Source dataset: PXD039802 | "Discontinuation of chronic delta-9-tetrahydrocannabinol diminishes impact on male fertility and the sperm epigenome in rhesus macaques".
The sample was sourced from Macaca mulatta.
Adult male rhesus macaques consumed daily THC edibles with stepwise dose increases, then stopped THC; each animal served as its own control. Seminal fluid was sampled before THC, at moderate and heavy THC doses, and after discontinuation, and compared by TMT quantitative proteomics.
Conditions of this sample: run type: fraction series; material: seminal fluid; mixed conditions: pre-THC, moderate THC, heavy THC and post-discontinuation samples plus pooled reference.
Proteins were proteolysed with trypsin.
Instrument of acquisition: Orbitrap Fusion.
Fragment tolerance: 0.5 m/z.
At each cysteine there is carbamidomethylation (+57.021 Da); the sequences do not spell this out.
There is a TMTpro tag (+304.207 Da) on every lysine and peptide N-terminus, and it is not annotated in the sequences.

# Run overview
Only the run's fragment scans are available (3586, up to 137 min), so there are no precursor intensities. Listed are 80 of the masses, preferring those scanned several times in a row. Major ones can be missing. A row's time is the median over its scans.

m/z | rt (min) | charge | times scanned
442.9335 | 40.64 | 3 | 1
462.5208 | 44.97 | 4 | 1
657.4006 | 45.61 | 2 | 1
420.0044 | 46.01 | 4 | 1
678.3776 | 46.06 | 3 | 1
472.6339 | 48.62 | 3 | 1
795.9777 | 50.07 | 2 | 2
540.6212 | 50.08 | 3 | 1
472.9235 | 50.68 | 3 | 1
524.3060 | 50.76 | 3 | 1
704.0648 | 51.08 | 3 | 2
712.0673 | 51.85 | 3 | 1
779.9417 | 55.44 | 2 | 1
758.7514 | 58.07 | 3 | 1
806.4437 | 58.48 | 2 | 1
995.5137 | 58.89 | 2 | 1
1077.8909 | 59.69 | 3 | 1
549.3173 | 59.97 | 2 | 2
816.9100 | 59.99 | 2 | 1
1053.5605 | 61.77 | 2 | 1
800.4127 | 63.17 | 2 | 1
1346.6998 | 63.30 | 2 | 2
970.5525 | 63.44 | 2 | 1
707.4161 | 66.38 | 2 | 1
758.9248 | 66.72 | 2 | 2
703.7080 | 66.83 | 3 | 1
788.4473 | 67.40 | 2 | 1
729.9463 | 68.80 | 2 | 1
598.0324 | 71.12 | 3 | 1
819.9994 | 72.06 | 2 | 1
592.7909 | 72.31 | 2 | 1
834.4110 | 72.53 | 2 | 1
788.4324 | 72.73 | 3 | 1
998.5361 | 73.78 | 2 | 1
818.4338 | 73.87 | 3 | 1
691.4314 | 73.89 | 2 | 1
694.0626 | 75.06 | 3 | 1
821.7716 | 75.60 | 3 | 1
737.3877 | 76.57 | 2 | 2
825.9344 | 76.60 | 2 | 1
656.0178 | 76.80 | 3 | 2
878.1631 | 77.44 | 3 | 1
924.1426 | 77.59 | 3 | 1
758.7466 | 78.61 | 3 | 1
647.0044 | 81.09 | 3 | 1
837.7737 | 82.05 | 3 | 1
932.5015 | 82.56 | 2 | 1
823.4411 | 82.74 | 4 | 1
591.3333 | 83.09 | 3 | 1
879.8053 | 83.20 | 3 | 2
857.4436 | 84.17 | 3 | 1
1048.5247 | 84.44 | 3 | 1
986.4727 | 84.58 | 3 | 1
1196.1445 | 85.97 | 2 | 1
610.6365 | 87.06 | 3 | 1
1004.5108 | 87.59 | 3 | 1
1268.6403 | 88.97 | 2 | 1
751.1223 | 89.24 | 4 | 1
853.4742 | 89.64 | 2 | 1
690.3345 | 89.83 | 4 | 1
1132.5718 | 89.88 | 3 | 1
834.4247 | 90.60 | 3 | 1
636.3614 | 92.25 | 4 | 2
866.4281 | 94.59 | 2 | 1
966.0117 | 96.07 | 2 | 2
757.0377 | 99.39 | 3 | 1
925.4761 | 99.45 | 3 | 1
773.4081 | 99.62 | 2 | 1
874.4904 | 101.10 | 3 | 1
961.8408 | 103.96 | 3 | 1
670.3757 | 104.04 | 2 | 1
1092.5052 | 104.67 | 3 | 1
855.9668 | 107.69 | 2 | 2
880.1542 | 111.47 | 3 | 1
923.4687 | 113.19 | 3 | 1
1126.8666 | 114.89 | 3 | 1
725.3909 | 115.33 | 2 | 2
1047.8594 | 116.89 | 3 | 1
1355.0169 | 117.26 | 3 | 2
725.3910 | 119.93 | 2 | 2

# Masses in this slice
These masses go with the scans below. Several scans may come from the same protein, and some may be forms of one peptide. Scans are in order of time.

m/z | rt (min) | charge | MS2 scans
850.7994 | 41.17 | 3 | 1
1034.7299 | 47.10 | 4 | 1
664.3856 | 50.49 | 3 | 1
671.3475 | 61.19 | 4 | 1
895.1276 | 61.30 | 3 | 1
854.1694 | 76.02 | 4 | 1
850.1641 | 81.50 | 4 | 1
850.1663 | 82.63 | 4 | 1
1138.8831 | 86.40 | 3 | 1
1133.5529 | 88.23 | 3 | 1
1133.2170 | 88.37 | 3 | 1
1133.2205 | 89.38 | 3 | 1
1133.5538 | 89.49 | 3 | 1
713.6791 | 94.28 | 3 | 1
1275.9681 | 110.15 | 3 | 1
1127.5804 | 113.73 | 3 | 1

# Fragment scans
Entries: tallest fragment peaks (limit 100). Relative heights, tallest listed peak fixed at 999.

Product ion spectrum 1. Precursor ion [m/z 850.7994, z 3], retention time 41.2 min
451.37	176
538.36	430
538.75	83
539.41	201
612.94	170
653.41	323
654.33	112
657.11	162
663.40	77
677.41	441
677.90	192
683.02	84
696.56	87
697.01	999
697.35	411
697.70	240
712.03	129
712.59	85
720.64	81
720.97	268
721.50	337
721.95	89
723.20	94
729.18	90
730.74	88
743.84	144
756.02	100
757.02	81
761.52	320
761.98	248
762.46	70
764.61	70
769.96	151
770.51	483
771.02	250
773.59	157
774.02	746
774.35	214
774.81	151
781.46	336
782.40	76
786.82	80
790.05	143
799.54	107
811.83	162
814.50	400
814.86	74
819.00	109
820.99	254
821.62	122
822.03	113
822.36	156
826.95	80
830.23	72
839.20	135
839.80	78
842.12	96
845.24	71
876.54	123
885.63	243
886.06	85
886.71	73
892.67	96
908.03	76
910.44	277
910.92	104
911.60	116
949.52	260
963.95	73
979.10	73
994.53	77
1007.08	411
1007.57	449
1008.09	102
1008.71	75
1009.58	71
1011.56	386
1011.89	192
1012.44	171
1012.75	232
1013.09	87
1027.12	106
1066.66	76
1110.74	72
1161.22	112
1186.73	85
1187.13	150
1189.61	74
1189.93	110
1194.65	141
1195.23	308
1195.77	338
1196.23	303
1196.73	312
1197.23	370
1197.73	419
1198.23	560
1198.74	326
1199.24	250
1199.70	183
Explained peaks:
y(1) +K: 451.37
y(2) +S: 538.36
y(3) +D: 653.41
y(4) +Q: 781.46
y(5) +E: 910.44
y(6) +T: 1011.56
y(7) +V: 1110.74
y(8) +S: 1197.73
b(6)^2: 612.94
b(7)^2 +E: 677.41
b(8)^2 +S: 720.97
b(9)^2 +V: 770.51
b(10)^2 +T: 820.99
b(11)^2 +E: 885.63
b(12)^2 +Q: 949.52
b(13)^2 +D: 1007.08
y(6)-NH3: 994.53
y(3) 13C: 654.33
y(4) 13C: 782.40
What it could be:
  KTGNSQESVTEQDSK 99%

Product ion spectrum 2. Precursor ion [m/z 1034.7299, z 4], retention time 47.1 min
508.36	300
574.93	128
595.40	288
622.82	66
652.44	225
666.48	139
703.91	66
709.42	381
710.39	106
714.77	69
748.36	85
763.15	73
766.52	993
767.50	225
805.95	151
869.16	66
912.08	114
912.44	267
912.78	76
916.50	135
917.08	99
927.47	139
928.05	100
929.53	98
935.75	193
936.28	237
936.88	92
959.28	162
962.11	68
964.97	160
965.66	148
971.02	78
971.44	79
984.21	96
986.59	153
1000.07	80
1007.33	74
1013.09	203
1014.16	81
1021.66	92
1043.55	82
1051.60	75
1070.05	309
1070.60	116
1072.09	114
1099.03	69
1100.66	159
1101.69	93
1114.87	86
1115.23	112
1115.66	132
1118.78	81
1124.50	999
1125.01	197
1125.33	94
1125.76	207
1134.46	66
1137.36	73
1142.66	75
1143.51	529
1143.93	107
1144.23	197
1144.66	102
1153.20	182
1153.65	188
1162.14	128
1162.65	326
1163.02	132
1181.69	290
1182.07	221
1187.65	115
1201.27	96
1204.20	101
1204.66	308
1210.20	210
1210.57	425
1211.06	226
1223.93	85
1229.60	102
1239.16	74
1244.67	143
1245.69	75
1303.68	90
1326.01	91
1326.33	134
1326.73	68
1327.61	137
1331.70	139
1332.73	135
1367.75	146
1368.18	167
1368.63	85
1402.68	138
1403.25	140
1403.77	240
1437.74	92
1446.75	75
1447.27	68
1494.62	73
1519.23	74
Explained peaks: no assignments
What it could be: unknown

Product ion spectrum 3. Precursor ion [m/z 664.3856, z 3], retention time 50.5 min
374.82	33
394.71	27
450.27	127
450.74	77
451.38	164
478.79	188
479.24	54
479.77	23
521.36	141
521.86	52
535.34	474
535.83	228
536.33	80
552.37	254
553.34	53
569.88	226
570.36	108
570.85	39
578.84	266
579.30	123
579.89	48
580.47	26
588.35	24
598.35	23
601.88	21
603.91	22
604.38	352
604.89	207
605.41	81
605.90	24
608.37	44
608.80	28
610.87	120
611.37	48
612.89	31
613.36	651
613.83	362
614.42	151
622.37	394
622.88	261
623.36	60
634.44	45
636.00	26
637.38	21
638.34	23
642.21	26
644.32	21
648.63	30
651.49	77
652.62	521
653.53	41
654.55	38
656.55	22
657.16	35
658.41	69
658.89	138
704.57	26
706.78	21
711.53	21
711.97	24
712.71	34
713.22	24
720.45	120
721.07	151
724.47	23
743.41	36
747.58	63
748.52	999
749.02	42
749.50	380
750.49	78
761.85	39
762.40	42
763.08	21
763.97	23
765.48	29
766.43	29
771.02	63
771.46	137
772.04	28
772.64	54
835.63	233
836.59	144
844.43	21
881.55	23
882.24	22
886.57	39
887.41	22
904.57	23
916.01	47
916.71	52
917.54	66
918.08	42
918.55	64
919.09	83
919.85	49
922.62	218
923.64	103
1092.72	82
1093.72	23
Explained peaks:
y(1) +K: 451.38
y(2) +T: 552.37
y(3) +V: 651.49
y(4) +P: 748.52
y(5) +S: 835.63
y(6) +S: 922.62
y(8) +GL: 1092.72
y(9)^2 +Q: 610.87
b(4): 771.46
b(5)^2 +Q: 450.27
b(6)^2 +G: 478.79
b(7)^2 +L: 535.34
b(8)^2 +S: 578.84
b(9)^2 +S: 622.37
b(11)^2 +PV: 720.45
b(5)-H2O: 881.55
b(8)-H2O^2: 569.88
b(9)-H2O^2: 613.36
y(2) 13C: 553.34
y(5) 13C: 836.59
y(6) 13C: 923.64
y(8) 13C: 1093.72
What it could be:
  EVTHQGLSSPVTK 99%

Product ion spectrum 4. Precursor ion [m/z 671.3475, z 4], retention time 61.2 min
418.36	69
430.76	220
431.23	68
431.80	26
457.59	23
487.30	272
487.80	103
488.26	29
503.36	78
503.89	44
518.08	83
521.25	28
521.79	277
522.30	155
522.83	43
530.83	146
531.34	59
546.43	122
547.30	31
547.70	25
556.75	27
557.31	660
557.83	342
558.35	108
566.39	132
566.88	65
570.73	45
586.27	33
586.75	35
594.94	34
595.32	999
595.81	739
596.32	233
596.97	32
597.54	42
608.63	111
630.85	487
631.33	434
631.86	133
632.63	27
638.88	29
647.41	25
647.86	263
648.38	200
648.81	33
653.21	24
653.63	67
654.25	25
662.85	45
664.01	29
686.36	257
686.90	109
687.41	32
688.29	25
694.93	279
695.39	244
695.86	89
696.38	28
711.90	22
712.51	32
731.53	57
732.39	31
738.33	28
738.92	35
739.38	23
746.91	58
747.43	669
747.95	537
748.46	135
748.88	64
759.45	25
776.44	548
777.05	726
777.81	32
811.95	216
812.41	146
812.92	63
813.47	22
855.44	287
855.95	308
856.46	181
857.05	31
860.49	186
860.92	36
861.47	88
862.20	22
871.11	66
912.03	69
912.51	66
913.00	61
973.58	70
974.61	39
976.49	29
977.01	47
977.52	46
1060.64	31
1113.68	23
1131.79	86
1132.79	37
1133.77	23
Explained peaks:
y(11)^2: 595.32
y(12)^2 +A: 630.85
y(13)^2 +Q: 694.93
y(14)^2 +Y: 776.44
y(14)^3: 518.08
y(15)^2 +A: 811.95
y(16)^2 +S: 855.44
y(17)^3 +L: 608.63
b(1) +I: 418.36
b(2) +Q: 546.43
b(4) +GQ: 731.53
b(5) +E: 860.49
b(6) +L: 973.58
b(7) +S: 1060.64
b(8) +A: 1131.79
b(11)^2 +YQA: 747.43
b(2) 13C: 547.30
b(4) 13C: 732.39
b(6) 13C: 974.61
b(8) 13C: 1132.79
What it could be:
  IQGQELSAYQAPSPPAHSGFHR 99%

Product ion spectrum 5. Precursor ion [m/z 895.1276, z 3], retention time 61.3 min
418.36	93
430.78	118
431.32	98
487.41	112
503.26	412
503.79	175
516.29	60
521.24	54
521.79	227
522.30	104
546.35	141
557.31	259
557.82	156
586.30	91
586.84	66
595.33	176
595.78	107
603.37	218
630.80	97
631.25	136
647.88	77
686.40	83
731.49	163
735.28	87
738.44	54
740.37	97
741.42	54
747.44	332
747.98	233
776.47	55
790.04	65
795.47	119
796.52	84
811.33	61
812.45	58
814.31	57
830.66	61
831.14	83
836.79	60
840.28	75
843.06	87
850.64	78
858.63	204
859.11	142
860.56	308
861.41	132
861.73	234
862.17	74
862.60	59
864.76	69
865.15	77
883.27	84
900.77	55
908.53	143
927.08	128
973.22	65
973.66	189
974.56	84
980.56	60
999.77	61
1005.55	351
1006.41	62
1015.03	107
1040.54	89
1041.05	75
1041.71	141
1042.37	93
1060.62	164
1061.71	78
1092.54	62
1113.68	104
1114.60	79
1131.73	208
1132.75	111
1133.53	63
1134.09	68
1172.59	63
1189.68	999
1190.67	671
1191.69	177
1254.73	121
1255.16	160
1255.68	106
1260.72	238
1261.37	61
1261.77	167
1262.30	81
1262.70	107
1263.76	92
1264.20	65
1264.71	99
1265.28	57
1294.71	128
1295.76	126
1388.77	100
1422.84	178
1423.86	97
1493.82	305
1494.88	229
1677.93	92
Explained peaks:
y(4): 516.29
y(5) +S: 603.37
y(6) +H: 740.37
y(7) +A: 811.33
y(8) +P: 908.53
y(9) +P: 1005.55
y(9)^2: 503.26
y(10) +S: 1092.54
y(11) +P: 1189.68
y(11)^2: 595.33
y(12) +A: 1260.72
y(12)^2: 630.80
y(13) +Q: 1388.77
y(14)^2 +Y: 776.47
b(1) +I: 418.36
b(2) +Q: 546.35
b(4) +GQ: 731.49
b(5) +E: 860.56
b(6) +L: 973.66
b(7) +S: 1060.62
b(8) +A: 1131.73
b(9) +Y: 1294.71
b(10) +Q: 1422.84
b(11) +A: 1493.82
b(11)^2: 747.44
b(13) +PS: 1677.93
b(21)^2: 1254.73
y(11)-NH3: 1172.59
b(8)-H2O: 1113.68
b(11)-H2O^2: 738.44
b(13)-H2O^2: 830.66
y(19)^2 or b(17)^2: 1040.54
y(6) 13C: 741.42
b(5) 13C: 861.41
b(6) 13C: 974.56
y(9) 13C: 1006.41
b(7) 13C: 1061.71
b(8) 13C: 1132.75
y(11) 13C: 1190.67
b(9) 13C: 1295.76
b(10) 13C: 1423.86
b(11) 13C: 1494.88
What it could be:
  IQGQELSAYQAPSPPAHSGFHR with an M+1 precursor 95%

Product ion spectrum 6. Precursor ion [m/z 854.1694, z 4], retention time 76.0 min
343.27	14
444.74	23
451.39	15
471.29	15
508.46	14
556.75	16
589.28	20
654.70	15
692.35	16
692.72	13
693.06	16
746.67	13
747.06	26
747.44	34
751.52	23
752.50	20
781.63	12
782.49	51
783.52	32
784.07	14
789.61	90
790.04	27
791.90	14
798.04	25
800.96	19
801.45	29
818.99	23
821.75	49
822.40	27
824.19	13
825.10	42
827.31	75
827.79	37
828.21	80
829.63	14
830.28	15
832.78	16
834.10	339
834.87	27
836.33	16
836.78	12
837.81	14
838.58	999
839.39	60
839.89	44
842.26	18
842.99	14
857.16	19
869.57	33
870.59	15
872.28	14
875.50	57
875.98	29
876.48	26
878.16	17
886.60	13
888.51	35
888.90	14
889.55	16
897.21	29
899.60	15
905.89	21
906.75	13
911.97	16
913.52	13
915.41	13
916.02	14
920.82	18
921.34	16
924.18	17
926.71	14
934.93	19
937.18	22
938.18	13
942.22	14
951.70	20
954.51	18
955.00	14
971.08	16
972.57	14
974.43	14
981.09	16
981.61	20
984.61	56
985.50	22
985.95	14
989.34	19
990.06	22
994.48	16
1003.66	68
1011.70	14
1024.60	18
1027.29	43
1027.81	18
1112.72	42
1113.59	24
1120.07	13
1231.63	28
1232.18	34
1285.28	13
Explained peaks:
y(7): 782.49
y(8) +S: 869.57
y(9) +D: 984.61
y(10) +Q: 1112.72
b(5): 888.51
b(12)^2: 825.10
y(7) 13C: 783.52
y(8) 13C: 870.59
y(10) 13C: 1113.59
What it could be:
  FHLGEPEASTQFM[Oxidation]TQNYQDSPTLQAPR 90%

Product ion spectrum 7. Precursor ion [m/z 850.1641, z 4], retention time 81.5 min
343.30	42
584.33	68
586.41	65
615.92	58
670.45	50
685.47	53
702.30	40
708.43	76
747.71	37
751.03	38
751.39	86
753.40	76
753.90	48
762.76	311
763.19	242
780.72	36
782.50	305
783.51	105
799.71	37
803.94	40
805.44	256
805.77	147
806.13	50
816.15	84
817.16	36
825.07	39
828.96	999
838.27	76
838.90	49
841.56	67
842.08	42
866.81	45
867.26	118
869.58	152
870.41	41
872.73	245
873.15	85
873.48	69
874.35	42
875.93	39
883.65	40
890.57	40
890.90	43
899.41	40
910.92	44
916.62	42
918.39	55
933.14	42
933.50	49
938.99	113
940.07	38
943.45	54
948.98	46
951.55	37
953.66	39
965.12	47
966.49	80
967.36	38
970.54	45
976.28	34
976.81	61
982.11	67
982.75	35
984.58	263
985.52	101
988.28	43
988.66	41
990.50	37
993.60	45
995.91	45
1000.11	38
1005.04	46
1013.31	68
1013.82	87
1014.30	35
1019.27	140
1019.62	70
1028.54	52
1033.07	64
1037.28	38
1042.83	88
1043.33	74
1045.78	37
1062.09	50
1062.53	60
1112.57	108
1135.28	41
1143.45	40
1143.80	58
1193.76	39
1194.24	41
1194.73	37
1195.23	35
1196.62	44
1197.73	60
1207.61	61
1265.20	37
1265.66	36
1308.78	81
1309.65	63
Relative to scan 6, the neutral mass is about 16.02 Da lighter. Recurring here: that scan's y(7), y(8), y(9) and y(10).
Explained peaks:
y(6): 685.47
y(7) +P: 782.50
y(8) +S: 869.58
y(9) +D: 984.58
y(10) +Q: 1112.57
y(16)^2: 948.98
b(11)^2: 751.39
b(16)^2: 1062.09
b(20)^2: 1308.78
y(9)-H2O: 966.49
y(7) 13C: 783.51
y(8) 13C: 870.41
y(9)-H2O 13C: 967.36
What it could be:
  FHLGEPEASTQFMTQNYQDSPTLQAPR 99%

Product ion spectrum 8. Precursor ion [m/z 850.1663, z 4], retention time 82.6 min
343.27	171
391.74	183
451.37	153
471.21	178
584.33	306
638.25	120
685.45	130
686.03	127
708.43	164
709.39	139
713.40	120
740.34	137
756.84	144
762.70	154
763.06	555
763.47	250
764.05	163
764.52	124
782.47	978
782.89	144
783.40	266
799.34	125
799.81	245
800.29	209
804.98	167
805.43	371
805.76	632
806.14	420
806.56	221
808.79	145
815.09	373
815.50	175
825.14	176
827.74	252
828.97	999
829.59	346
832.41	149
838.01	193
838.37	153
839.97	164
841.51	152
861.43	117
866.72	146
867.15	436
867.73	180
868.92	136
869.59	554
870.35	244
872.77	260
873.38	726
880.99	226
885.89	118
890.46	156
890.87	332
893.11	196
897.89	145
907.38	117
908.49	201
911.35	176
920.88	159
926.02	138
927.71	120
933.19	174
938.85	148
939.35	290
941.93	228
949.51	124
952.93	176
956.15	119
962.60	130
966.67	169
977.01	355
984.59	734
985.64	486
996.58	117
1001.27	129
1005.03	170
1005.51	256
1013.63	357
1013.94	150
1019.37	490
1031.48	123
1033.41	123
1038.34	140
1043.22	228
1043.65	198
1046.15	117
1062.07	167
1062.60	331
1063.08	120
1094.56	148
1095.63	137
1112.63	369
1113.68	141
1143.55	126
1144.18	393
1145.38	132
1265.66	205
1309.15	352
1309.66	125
The same precursor as scan 7. Recurring here: that scan's b(16)^2, y(6), y(7), y(8), y(9) and y(10).
Explained peaks:
y(3) +APR: 343.27
y(5) +LQ: 584.33
y(6) +T: 685.45
y(7) +P: 782.47
y(8) +S: 869.59
y(9) +D: 984.59
y(10) +Q: 1112.63
b(12)^2: 825.14
b(13)^2 +M: 890.87
b(15)^2 +TQ: 1005.03
b(16)^2 +N: 1062.07
b(17)^2 +Y: 1143.55
y(10) 13C: 1113.68
What it could be:
  FHLGEPEASTQFMTQNYQDSPTLQAPR 99%

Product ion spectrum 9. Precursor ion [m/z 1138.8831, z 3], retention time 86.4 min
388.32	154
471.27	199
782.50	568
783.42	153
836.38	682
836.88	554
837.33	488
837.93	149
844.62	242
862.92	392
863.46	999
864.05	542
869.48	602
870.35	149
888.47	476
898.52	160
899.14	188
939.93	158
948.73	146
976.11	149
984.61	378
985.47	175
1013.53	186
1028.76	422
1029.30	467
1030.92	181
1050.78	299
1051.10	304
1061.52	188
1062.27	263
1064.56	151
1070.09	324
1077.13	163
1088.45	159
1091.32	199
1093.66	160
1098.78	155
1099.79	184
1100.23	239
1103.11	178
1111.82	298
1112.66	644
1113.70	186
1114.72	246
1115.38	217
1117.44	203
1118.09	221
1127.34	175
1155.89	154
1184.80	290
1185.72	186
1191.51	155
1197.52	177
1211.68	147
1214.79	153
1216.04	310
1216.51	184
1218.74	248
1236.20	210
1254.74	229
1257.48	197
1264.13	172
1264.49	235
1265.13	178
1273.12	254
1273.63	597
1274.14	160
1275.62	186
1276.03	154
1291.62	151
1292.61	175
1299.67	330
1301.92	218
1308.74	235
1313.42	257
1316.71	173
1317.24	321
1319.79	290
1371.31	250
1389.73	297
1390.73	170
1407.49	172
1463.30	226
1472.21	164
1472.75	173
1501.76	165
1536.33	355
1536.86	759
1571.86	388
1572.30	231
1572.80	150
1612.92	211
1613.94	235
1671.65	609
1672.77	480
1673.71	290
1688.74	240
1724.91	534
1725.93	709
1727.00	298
Explained peaks:
y(4): 471.27
y(7) +PTL: 782.50
y(8) +S: 869.48
y(9) +D: 984.61
y(10) +Q: 1112.66
y(11) +Y: 1275.62
y(12) +N: 1389.73
y(22)^2: 1264.13
b(5): 888.47
b(7) +PE: 1114.72
b(11): 1501.76
b(13)^2 +FM[Oxidation]: 898.52
b(15)^2 +TQ[Deamidated]: 1013.53
b(19)^2: 1273.63
b(20)^2 +S: 1317.24
b(23)^2 +PTL: 1472.75
b(24)^2 +Q: 1536.86
b(25)^2 +A: 1572.30
b(16)-H2O^2: 1061.52
b(18)^2 or y(21)^2: 1216.04
y(7) 13C: 783.42
y(8) 13C: 870.35
y(9) 13C: 985.47
y(10) 13C: 1113.70
y(12) 13C: 1390.73
What it could be:
  FHLGEPEASTQFM[Oxidation]TQ[Deamidated]NYQDSPTLQAPR 45%
  FHLGEPEASTQFM[Oxidation]TQNYQDSPTLQAPR with an M+1 precursor 35%
  FHLGEPEASTQFM[Oxidation]TQN[Deamidated]YQDSPTLQAPR 10%
  FHLGEPEASTQ[Deamidated]FM[Oxidation]TQNYQDSPTLQAPR 5%

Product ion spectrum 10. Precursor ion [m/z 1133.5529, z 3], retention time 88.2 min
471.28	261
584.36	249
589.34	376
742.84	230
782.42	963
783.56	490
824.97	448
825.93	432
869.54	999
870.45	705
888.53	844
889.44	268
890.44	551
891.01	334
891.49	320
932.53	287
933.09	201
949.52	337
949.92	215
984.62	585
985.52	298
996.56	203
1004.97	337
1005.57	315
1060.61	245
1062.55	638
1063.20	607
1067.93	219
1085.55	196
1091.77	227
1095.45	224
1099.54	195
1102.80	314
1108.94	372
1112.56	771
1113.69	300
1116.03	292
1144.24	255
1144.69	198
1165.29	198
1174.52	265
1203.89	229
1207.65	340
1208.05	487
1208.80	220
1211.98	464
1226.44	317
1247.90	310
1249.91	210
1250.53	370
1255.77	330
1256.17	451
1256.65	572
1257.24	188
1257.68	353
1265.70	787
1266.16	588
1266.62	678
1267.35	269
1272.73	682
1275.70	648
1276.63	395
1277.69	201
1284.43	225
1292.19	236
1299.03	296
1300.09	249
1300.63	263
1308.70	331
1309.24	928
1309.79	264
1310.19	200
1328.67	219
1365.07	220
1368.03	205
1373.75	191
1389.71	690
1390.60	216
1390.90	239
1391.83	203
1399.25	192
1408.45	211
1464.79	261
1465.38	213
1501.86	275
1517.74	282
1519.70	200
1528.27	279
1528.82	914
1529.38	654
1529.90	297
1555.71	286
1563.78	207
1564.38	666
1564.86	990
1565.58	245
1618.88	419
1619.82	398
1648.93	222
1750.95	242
Relative to scan 8, the neutral mass is about 1.00 Da heavier. Shared peaks include scan 8's b(13)^2, b(15)^2, b(16)^2, y(5), y(7), y(8), y(9) and y(10).
Explained peaks:
y(4): 471.28
y(5) +L: 584.36
y(7) +PT: 782.42
y(8) +S: 869.54
y(9) +D: 984.62
y(10) +Q: 1112.56
y(11) +Y: 1275.70
y(15): 1750.95
y(16)^2 +F: 949.52
y(21)^2: 1207.65
y(22)^2 +P: 1256.17
b(2) +FH: 589.34
b(5) +LGE: 888.53
b(9): 1272.73
b(10) +T: 1373.75
b(11) +Q: 1501.86
b(12) +F: 1648.93
b(12)^2: 824.97
b(13)^2 +M: 890.44
b(15)^2 +TQ: 1004.97
b(16)^2 +N[Deamidated]: 1062.55
b(17)^2 +Y: 1144.24
b(19)^2 +QD: 1265.70
b(20)^2 +S: 1309.24
b(22)^2 +PT: 1408.45
b(23)^2 +L: 1464.79
b(24)^2 +Q: 1528.82
b(25)^2 +A: 1564.38
b(22)-H2O^2: 1399.25
y(7) 13C: 783.56
y(8) 13C: 870.45
b(5) 13C: 889.44
y(10) 13C: 1113.69
y(11) 13C: 1276.63
What it could be:
  FHLGEPEASTQFMTQN[Deamidated]YQDSPTLQAPR 60%
  FHLGEPEASTQFMTQ[Deamidated]NYQDSPTLQAPR 25%

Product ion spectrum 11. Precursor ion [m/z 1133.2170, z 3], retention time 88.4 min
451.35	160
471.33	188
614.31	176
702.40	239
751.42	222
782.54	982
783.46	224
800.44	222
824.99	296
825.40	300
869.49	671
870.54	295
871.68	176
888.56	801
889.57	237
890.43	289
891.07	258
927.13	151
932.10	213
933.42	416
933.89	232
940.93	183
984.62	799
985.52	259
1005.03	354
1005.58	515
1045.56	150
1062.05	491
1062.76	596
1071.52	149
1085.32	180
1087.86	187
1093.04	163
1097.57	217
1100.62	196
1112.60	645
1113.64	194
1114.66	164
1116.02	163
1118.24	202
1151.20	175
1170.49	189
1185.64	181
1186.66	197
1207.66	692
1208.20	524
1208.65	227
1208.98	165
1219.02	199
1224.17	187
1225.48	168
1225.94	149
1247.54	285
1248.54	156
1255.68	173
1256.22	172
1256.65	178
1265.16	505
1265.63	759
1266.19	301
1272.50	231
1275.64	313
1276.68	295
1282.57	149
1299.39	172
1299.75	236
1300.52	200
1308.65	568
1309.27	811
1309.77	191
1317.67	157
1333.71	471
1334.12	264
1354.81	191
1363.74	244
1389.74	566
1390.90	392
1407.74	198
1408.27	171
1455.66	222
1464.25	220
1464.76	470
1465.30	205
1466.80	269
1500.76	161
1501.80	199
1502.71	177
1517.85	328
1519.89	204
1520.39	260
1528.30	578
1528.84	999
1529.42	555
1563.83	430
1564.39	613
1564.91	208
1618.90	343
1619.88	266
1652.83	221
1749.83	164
Same neutral mass as scan 7, at another charge, but 7 min later. The peaks in common include that scan's b(11)^2, b(16)^2, b(20)^2, y(7), y(8), y(9) and y(10).
Explained peaks:
y(4): 471.33
y(7) +PTL: 782.54
y(8) +S: 869.49
y(9) +D: 984.62
y(10) +Q: 1112.60
y(11) +Y: 1275.64
y(12) +N: 1389.74
y(13) +Q: 1517.85
y(14) +T: 1618.90
y(15) +M: 1749.83
y(22)^2: 1255.68
b(3) +FHL: 702.40
b(5) +GE: 888.56
b(8) +PEA: 1185.64
b(11) +STQ: 1501.80
b(11)^2: 751.42
b(12)^2 +F: 824.99
b(13)^2 +M: 890.43
b(14)^2 +T: 940.93
b(15)^2 +Q: 1005.03
b(16)^2 +N: 1062.05
b(19)^2 +YQD: 1265.16
b(20)^2 +S: 1308.65
b(22)^2 +PT: 1407.74
b(23)^2 +L: 1464.25
b(24)^2 +Q: 1528.30
b(25)^2 +A: 1563.83
y(13)-NH3: 1500.76
b(14)-H2O^2: 932.10
b(20)-H2O^2: 1299.75
y(7) 13C: 783.46
b(5) 13C: 889.57
y(10) 13C: 1113.64
y(11) 13C: 1276.68
y(12) 13C: 1390.90
b(11) 13C: 1502.71
y(14) 13C: 1619.88
What it could be:
  FHLGEPEASTQFMTQNYQDSPTLQAPR 99%

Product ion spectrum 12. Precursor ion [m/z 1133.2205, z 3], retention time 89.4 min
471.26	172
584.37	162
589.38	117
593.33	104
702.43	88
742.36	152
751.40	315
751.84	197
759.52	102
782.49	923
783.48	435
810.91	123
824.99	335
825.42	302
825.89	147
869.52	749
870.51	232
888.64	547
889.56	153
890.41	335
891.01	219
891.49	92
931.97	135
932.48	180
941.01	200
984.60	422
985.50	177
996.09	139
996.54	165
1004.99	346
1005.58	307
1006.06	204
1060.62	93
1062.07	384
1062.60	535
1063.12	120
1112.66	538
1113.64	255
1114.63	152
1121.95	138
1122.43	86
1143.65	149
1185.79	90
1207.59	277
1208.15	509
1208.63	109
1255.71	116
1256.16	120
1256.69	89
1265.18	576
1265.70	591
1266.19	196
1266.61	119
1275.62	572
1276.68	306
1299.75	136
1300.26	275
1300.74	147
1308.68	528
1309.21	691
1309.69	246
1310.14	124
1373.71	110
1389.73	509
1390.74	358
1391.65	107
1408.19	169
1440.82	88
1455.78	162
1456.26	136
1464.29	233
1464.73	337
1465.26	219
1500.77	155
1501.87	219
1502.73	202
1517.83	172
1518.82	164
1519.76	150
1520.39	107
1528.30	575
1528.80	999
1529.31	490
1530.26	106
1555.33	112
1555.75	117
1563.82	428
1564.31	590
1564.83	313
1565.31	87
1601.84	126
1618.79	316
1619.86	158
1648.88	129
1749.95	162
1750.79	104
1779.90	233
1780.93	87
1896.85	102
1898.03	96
Same neutral mass as scan 8, in a different charge state, but 7 min later. The peaks in common include scan 8's b(15)^2, b(16)^2, b(17)^2, y(5), y(7), y(8), y(9) and y(10).
Explained peaks:
y(4): 471.26
y(5) +L: 584.37
y(7) +PT: 782.49
y(8) +S: 869.52
y(9) +D: 984.60
y(10) +Q: 1112.66
y(11) +Y: 1275.62
y(12) +N: 1389.73
y(13) +Q: 1517.83
y(14) +T: 1618.79
y(15) +M: 1749.95
y(16) +F: 1896.85
y(22)^2: 1255.71
b(2) +FH: 589.38
b(3) +L: 702.43
b(5) +GE: 888.64
b(8) +PEA: 1185.79
b(8)^2: 593.33
b(10) +ST: 1373.71
b(11) +Q: 1501.87
b(11)^2: 751.40
b(12) +F: 1648.88
b(12)^2: 824.99
b(13) +M: 1779.90
b(13)^2: 890.41
b(14)^2 +T: 941.01
b(15)^2 +Q: 1004.99
b(16)^2 +N: 1062.07
b(17)^2 +Y: 1143.65
b(19)^2 +QD: 1265.18
b(20)^2 +S: 1308.68
b(23)^2 +PTL: 1464.29
b(24)^2 +Q: 1528.30
b(25)^2 +A: 1563.82
y(13)-NH3: 1500.77
y(14)-NH3: 1601.84
b(14)-H2O^2: 931.97
b(15)-H2O^2: 996.09
b(20)-H2O^2: 1299.75
b(4) or y(13)^2: 759.52
y(7) 13C: 783.48
b(5) 13C: 889.56
y(10) 13C: 1113.64
y(11) 13C: 1276.68
y(12) 13C: 1390.74
b(11) 13C: 1502.73
y(13) 13C: 1518.82
y(14) 13C: 1619.86
y(15) 13C: 1750.79
b(13) 13C: 1780.93
y(16) 13C: 1898.03
What it could be:
  FHLGEPEASTQFMTQNYQDSPTLQAPR 99%

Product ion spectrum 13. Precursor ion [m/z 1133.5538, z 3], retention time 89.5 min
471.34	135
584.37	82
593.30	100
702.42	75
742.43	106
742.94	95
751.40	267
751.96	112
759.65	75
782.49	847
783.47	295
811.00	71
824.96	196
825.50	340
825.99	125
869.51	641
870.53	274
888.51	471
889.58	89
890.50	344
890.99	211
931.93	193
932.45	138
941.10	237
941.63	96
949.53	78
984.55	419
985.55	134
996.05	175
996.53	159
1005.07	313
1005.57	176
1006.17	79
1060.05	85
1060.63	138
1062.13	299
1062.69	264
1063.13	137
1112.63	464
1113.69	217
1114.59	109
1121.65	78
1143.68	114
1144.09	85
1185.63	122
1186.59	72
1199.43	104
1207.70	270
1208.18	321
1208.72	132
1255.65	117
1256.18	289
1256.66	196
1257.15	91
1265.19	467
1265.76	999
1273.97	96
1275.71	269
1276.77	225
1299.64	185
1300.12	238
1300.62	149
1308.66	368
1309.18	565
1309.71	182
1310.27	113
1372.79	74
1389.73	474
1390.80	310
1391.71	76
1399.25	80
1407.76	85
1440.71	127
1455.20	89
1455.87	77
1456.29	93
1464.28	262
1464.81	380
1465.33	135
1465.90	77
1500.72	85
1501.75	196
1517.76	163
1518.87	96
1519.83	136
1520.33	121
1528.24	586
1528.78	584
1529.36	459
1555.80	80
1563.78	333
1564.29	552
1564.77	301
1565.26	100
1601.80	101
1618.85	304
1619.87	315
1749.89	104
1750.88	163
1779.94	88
Explained peaks:
y(4): 471.34
y(5) +L: 584.37
y(7) +PT: 782.49
y(8) +S: 869.51
y(9) +D: 984.55
y(10) +Q: 1112.63
y(11) +Y: 1275.71
y(12) +N: 1389.73
y(13) +Q: 1517.76
y(14) +T: 1618.85
y(15) +M: 1749.89
y(22)^2: 1255.65
b(3) +FHL: 702.42
b(5) +GE: 888.51
b(8) +PEA: 1185.63
b(8)^2: 593.30
b(11) +STQ: 1501.75
b(11)^2: 751.40
b(12)^2 +F: 824.96
b(13) +M: 1779.94
b(13)^2: 890.50
b(14)^2 +T: 941.10
b(15)^2 +Q: 1005.07
b(16)^2 +N: 1062.13
b(17)^2 +Y: 1143.68
b(19)^2 +QD: 1265.19
b(20)^2 +S: 1308.66
b(22)^2 +PT: 1407.76
b(23)^2 +L: 1464.28
b(24)^2 +Q: 1528.24
b(25)^2 +A: 1563.78
y(12)-NH3: 1372.79
y(13)-NH3: 1500.72
y(14)-NH3: 1601.80
b(15)-H2O^2: 996.05
b(20)-H2O^2: 1299.64
b(23)-H2O^2: 1455.20
y(7) 13C: 783.47
b(5) 13C: 889.58
y(10) 13C: 1113.69
b(8) 13C: 1186.59
y(11) 13C: 1276.77
y(12) 13C: 1390.80
y(13) 13C: 1518.87
y(14) 13C: 1619.87
What it could be:
  FHLGEPEASTQFMTQNYQDSPTLQAPR with an M+1 precursor 90%

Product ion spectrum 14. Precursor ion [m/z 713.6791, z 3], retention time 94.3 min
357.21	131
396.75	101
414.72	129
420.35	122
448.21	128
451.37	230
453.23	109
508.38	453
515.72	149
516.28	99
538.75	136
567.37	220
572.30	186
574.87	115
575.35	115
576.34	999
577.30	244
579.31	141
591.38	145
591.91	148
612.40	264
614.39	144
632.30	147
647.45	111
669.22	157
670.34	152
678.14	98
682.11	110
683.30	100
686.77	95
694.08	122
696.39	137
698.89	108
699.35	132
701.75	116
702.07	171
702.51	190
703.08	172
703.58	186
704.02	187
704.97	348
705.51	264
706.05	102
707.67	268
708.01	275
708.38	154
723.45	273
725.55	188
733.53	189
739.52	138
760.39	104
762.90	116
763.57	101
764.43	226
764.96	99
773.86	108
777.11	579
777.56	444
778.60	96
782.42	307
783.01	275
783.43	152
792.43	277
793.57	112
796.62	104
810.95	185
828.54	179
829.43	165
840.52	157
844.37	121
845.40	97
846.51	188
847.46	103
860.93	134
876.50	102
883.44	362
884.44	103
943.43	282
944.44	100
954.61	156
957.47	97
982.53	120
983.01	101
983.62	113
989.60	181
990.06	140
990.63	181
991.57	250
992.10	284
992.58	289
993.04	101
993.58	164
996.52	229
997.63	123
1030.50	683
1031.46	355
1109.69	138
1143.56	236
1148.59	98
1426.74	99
Explained peaks:
y(3) +SWR: 448.21
y(7): 828.54
y(8) +D: 943.43
y(9) +S: 1030.50
y(9)^2: 515.72
y(10) +L: 1143.56
y(10)^2: 572.30
b(1) +D: 420.35
b(4) +GVF: 723.45
b(5) +C: 883.44
b(6) +L: 996.52
b(7) +L: 1109.69
b(10) +SDD: 1426.74
b(12)^2 +HG: 810.95
b(13)^2 +A: 846.51
b(15)^2 +SW: 983.01
y(6)-NH3: 696.39
b(10)-H2O^2: 704.97
y(5) or b(3): 576.34
y(13)^2 or b(11)^2: 782.42
b(5) 13C: 884.44
y(8) 13C: 944.44
b(6) 13C: 997.63
y(9) 13C: 1031.46
What it could be:
  DGVFCLLSDDHGASWR 99%

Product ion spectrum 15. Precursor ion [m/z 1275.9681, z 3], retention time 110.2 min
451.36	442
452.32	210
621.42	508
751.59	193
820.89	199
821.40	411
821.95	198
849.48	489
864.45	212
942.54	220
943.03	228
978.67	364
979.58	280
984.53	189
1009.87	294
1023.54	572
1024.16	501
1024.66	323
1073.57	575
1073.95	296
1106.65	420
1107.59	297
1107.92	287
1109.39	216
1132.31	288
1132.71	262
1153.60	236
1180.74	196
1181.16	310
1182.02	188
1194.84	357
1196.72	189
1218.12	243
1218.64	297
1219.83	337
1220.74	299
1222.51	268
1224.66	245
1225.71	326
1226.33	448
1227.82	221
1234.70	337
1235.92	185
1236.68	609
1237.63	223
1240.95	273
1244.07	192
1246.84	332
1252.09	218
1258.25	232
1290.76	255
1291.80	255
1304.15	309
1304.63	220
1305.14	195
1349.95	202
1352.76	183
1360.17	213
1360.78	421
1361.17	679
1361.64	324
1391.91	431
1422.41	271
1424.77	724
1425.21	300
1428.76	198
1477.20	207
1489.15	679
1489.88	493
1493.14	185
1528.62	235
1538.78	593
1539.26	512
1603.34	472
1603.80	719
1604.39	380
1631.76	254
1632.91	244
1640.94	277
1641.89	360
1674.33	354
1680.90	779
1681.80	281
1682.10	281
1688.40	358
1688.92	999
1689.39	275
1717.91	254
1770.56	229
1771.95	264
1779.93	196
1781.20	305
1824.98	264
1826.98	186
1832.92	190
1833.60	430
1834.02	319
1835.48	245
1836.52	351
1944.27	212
Explained peaks:
y(1) +K: 451.36
y(3) +GL: 621.42
y(5) +VE: 849.48
y(6) +E: 978.67
y(7) +Q: 1106.65
y(8) +L: 1219.83
y(9) +A: 1290.76
y(10) +T: 1391.91
y(12) +CE: 1680.90
y(13) +V: 1779.93
y(27)^2: 1674.33
y(28)^2 +S: 1717.91
b(7): 984.53
b(9) +LH: 1234.70
b(12) +YQ[Deamidated]D: 1641.89
b(12)^2: 821.40
b(15)^2 +AGN: 942.54
b(16)^2 +Y: 1024.16
b(17)^2 +V: 1073.57
b(18)^2 +C: 1153.60
b(19)^2 +E: 1218.12
b(21)^2 +TA: 1304.15
b(22)^2 +L: 1360.78
b(23)^2 +Q: 1424.77
b(24)^2 +E: 1489.15
b(25)^2 +V: 1538.78
b(26)^2 +E: 1603.34
b(27)^2 +G: 1631.76
b(28)^2 +L: 1688.40
y(6) 13C: 979.58
y(7) 13C: 1107.59
y(8) 13C: 1220.74
y(9) 13C: 1291.80
y(12) 13C: 1681.80
What it could be:
  SSPSFSSLHYQ[Deamidated]DAGNYVCETALQEVEGLK 50%
  SSPSFSSLHYQDAGN[Deamidated]YVCETALQEVEGLK 45%

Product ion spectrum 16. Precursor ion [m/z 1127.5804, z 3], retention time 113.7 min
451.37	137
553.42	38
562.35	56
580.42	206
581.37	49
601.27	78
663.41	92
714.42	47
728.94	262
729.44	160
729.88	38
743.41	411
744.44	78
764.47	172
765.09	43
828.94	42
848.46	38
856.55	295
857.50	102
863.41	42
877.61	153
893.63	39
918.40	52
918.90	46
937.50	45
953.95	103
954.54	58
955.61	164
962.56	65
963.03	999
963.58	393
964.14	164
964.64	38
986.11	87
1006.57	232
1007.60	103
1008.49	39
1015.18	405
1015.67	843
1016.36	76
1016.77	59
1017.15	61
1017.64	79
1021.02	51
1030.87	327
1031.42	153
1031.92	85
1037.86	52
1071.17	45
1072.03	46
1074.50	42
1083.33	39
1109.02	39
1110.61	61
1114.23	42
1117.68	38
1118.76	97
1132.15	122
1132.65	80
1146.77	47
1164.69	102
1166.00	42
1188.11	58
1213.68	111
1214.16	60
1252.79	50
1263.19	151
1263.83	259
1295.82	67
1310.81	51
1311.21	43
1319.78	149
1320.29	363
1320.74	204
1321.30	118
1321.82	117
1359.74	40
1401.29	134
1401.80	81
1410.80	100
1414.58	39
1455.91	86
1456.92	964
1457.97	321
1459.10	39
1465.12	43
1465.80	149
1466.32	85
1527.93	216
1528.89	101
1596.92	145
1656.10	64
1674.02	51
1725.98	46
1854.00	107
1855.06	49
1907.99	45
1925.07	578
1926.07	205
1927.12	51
Explained peaks:
y(1) +K: 451.37
y(2) +E: 580.42
y(3) +Y: 743.41
y(4) +L: 856.55
y(5) +V: 955.61
y(6) +Y: 1118.76
y(9) +PQL: 1456.92
y(9)^2: 728.94
y(10) +A: 1527.93
y(11) +Q: 1656.10
y(14)^2 +GEE: 986.11
y(16)^2 +MD: 1109.02
y(18)^2 +GT: 1188.11
y(19)^2 +E: 1252.79
b(4): 663.41
b(5) +T: 764.47
b(6) +L: 877.61
b(7) +E: 1006.57
b(9) +GT: 1164.69
b(10) +M: 1295.82
b(11) +D: 1410.80
b(13) +GE: 1596.92
b(14) +E: 1725.98
b(14)^2: 863.41
b(15) +Q: 1854.00
b(16) +A: 1925.07
b(16)^2: 963.03
b(19)^2 +PQL: 1132.15
b(21)^2 +YV: 1263.19
b(22)^2 +L: 1319.78
b(23)^2 +Y: 1401.29
b(24)^2 +E: 1465.80
y(2)-H2O: 562.35
b(9)-H2O: 1146.77
b(16)-H2O^2: 953.95
b(22)-H2O^2: 1310.81
b(20)^2 or y(7)-H2O: 1213.68
y(2) 13C: 581.37
y(3) 13C: 744.44
y(4) 13C: 857.50
b(7) 13C: 1007.60
y(9) 13C: 1457.97
y(10) 13C: 1528.89
b(15) 13C: 1855.06
b(16) 13C: 1926.07
What it could be:
  SSLATLEGTMDGEEQAPQLYVLYEK 99%

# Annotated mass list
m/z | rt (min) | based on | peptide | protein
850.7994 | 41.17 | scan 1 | KTGNSQESVTEQDSK | IGKC
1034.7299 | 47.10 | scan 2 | unknown | -
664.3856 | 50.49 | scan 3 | EVTHQGLSSPVTK | IGKC
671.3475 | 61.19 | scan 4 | IQGQELSAYQAPSPPAHSGFHR | PEBP4
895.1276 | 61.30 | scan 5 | IQGQELSAYQAPSPPAHSGFHR with an M+1 precursor | PEBP4
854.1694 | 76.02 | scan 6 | FHLGEPEASTQFM[Oxidation]TQNYQDSPTLQAPR | PEBP4
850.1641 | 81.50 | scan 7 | FHLGEPEASTQFMTQNYQDSPTLQAPR | PEBP4
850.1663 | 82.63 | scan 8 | FHLGEPEASTQFMTQNYQDSPTLQAPR | PEBP4
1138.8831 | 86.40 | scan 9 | FHLGEPEASTQFM[Oxidation]TQ[Deamidated]NYQDSPTLQAPR (modification uncertain) | PEBP4
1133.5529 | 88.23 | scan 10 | FHLGEPEASTQFMTQN[Deamidated]YQDSPTLQAPR (site uncertain) | PEBP4
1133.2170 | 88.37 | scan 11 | FHLGEPEASTQFMTQNYQDSPTLQAPR | PEBP4
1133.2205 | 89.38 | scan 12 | FHLGEPEASTQFMTQNYQDSPTLQAPR | PEBP4
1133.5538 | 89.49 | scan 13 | FHLGEPEASTQFMTQNYQDSPTLQAPR with an M+1 precursor | PEBP4
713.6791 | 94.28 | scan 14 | DGVFCLLSDDHGASWR | NEU1
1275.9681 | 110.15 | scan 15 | SSPSFSSLHYQ[Deamidated]DAGNYVCETALQEVEGLK (site uncertain) | ALCAM
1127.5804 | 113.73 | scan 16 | SSLATLEGTMDGEEQAPQLYVLYEK | NEU1

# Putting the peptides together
- Scans 1 and 3: 2 peptides of IGKC*02 (IGKC, A0AA48P8U3). These scans cover residues 47-61 and 87-99 of its 106 residues.
- Scans 4, 5, 6, 7, 8, 9, 10, 11, 12 and 13: 2 peptides of Phosphatidylethanolamine binding protein 4 (PEBP4, F6S0N0). These scans cover residues 128-149 and 184-210 of its 223 residues.
- Scans 14 and 16: 2 peptides of Sialidase-1 (NEU1, H9Z9A1). These scans cover residues 227-242 and 372-396 of its 416 residues.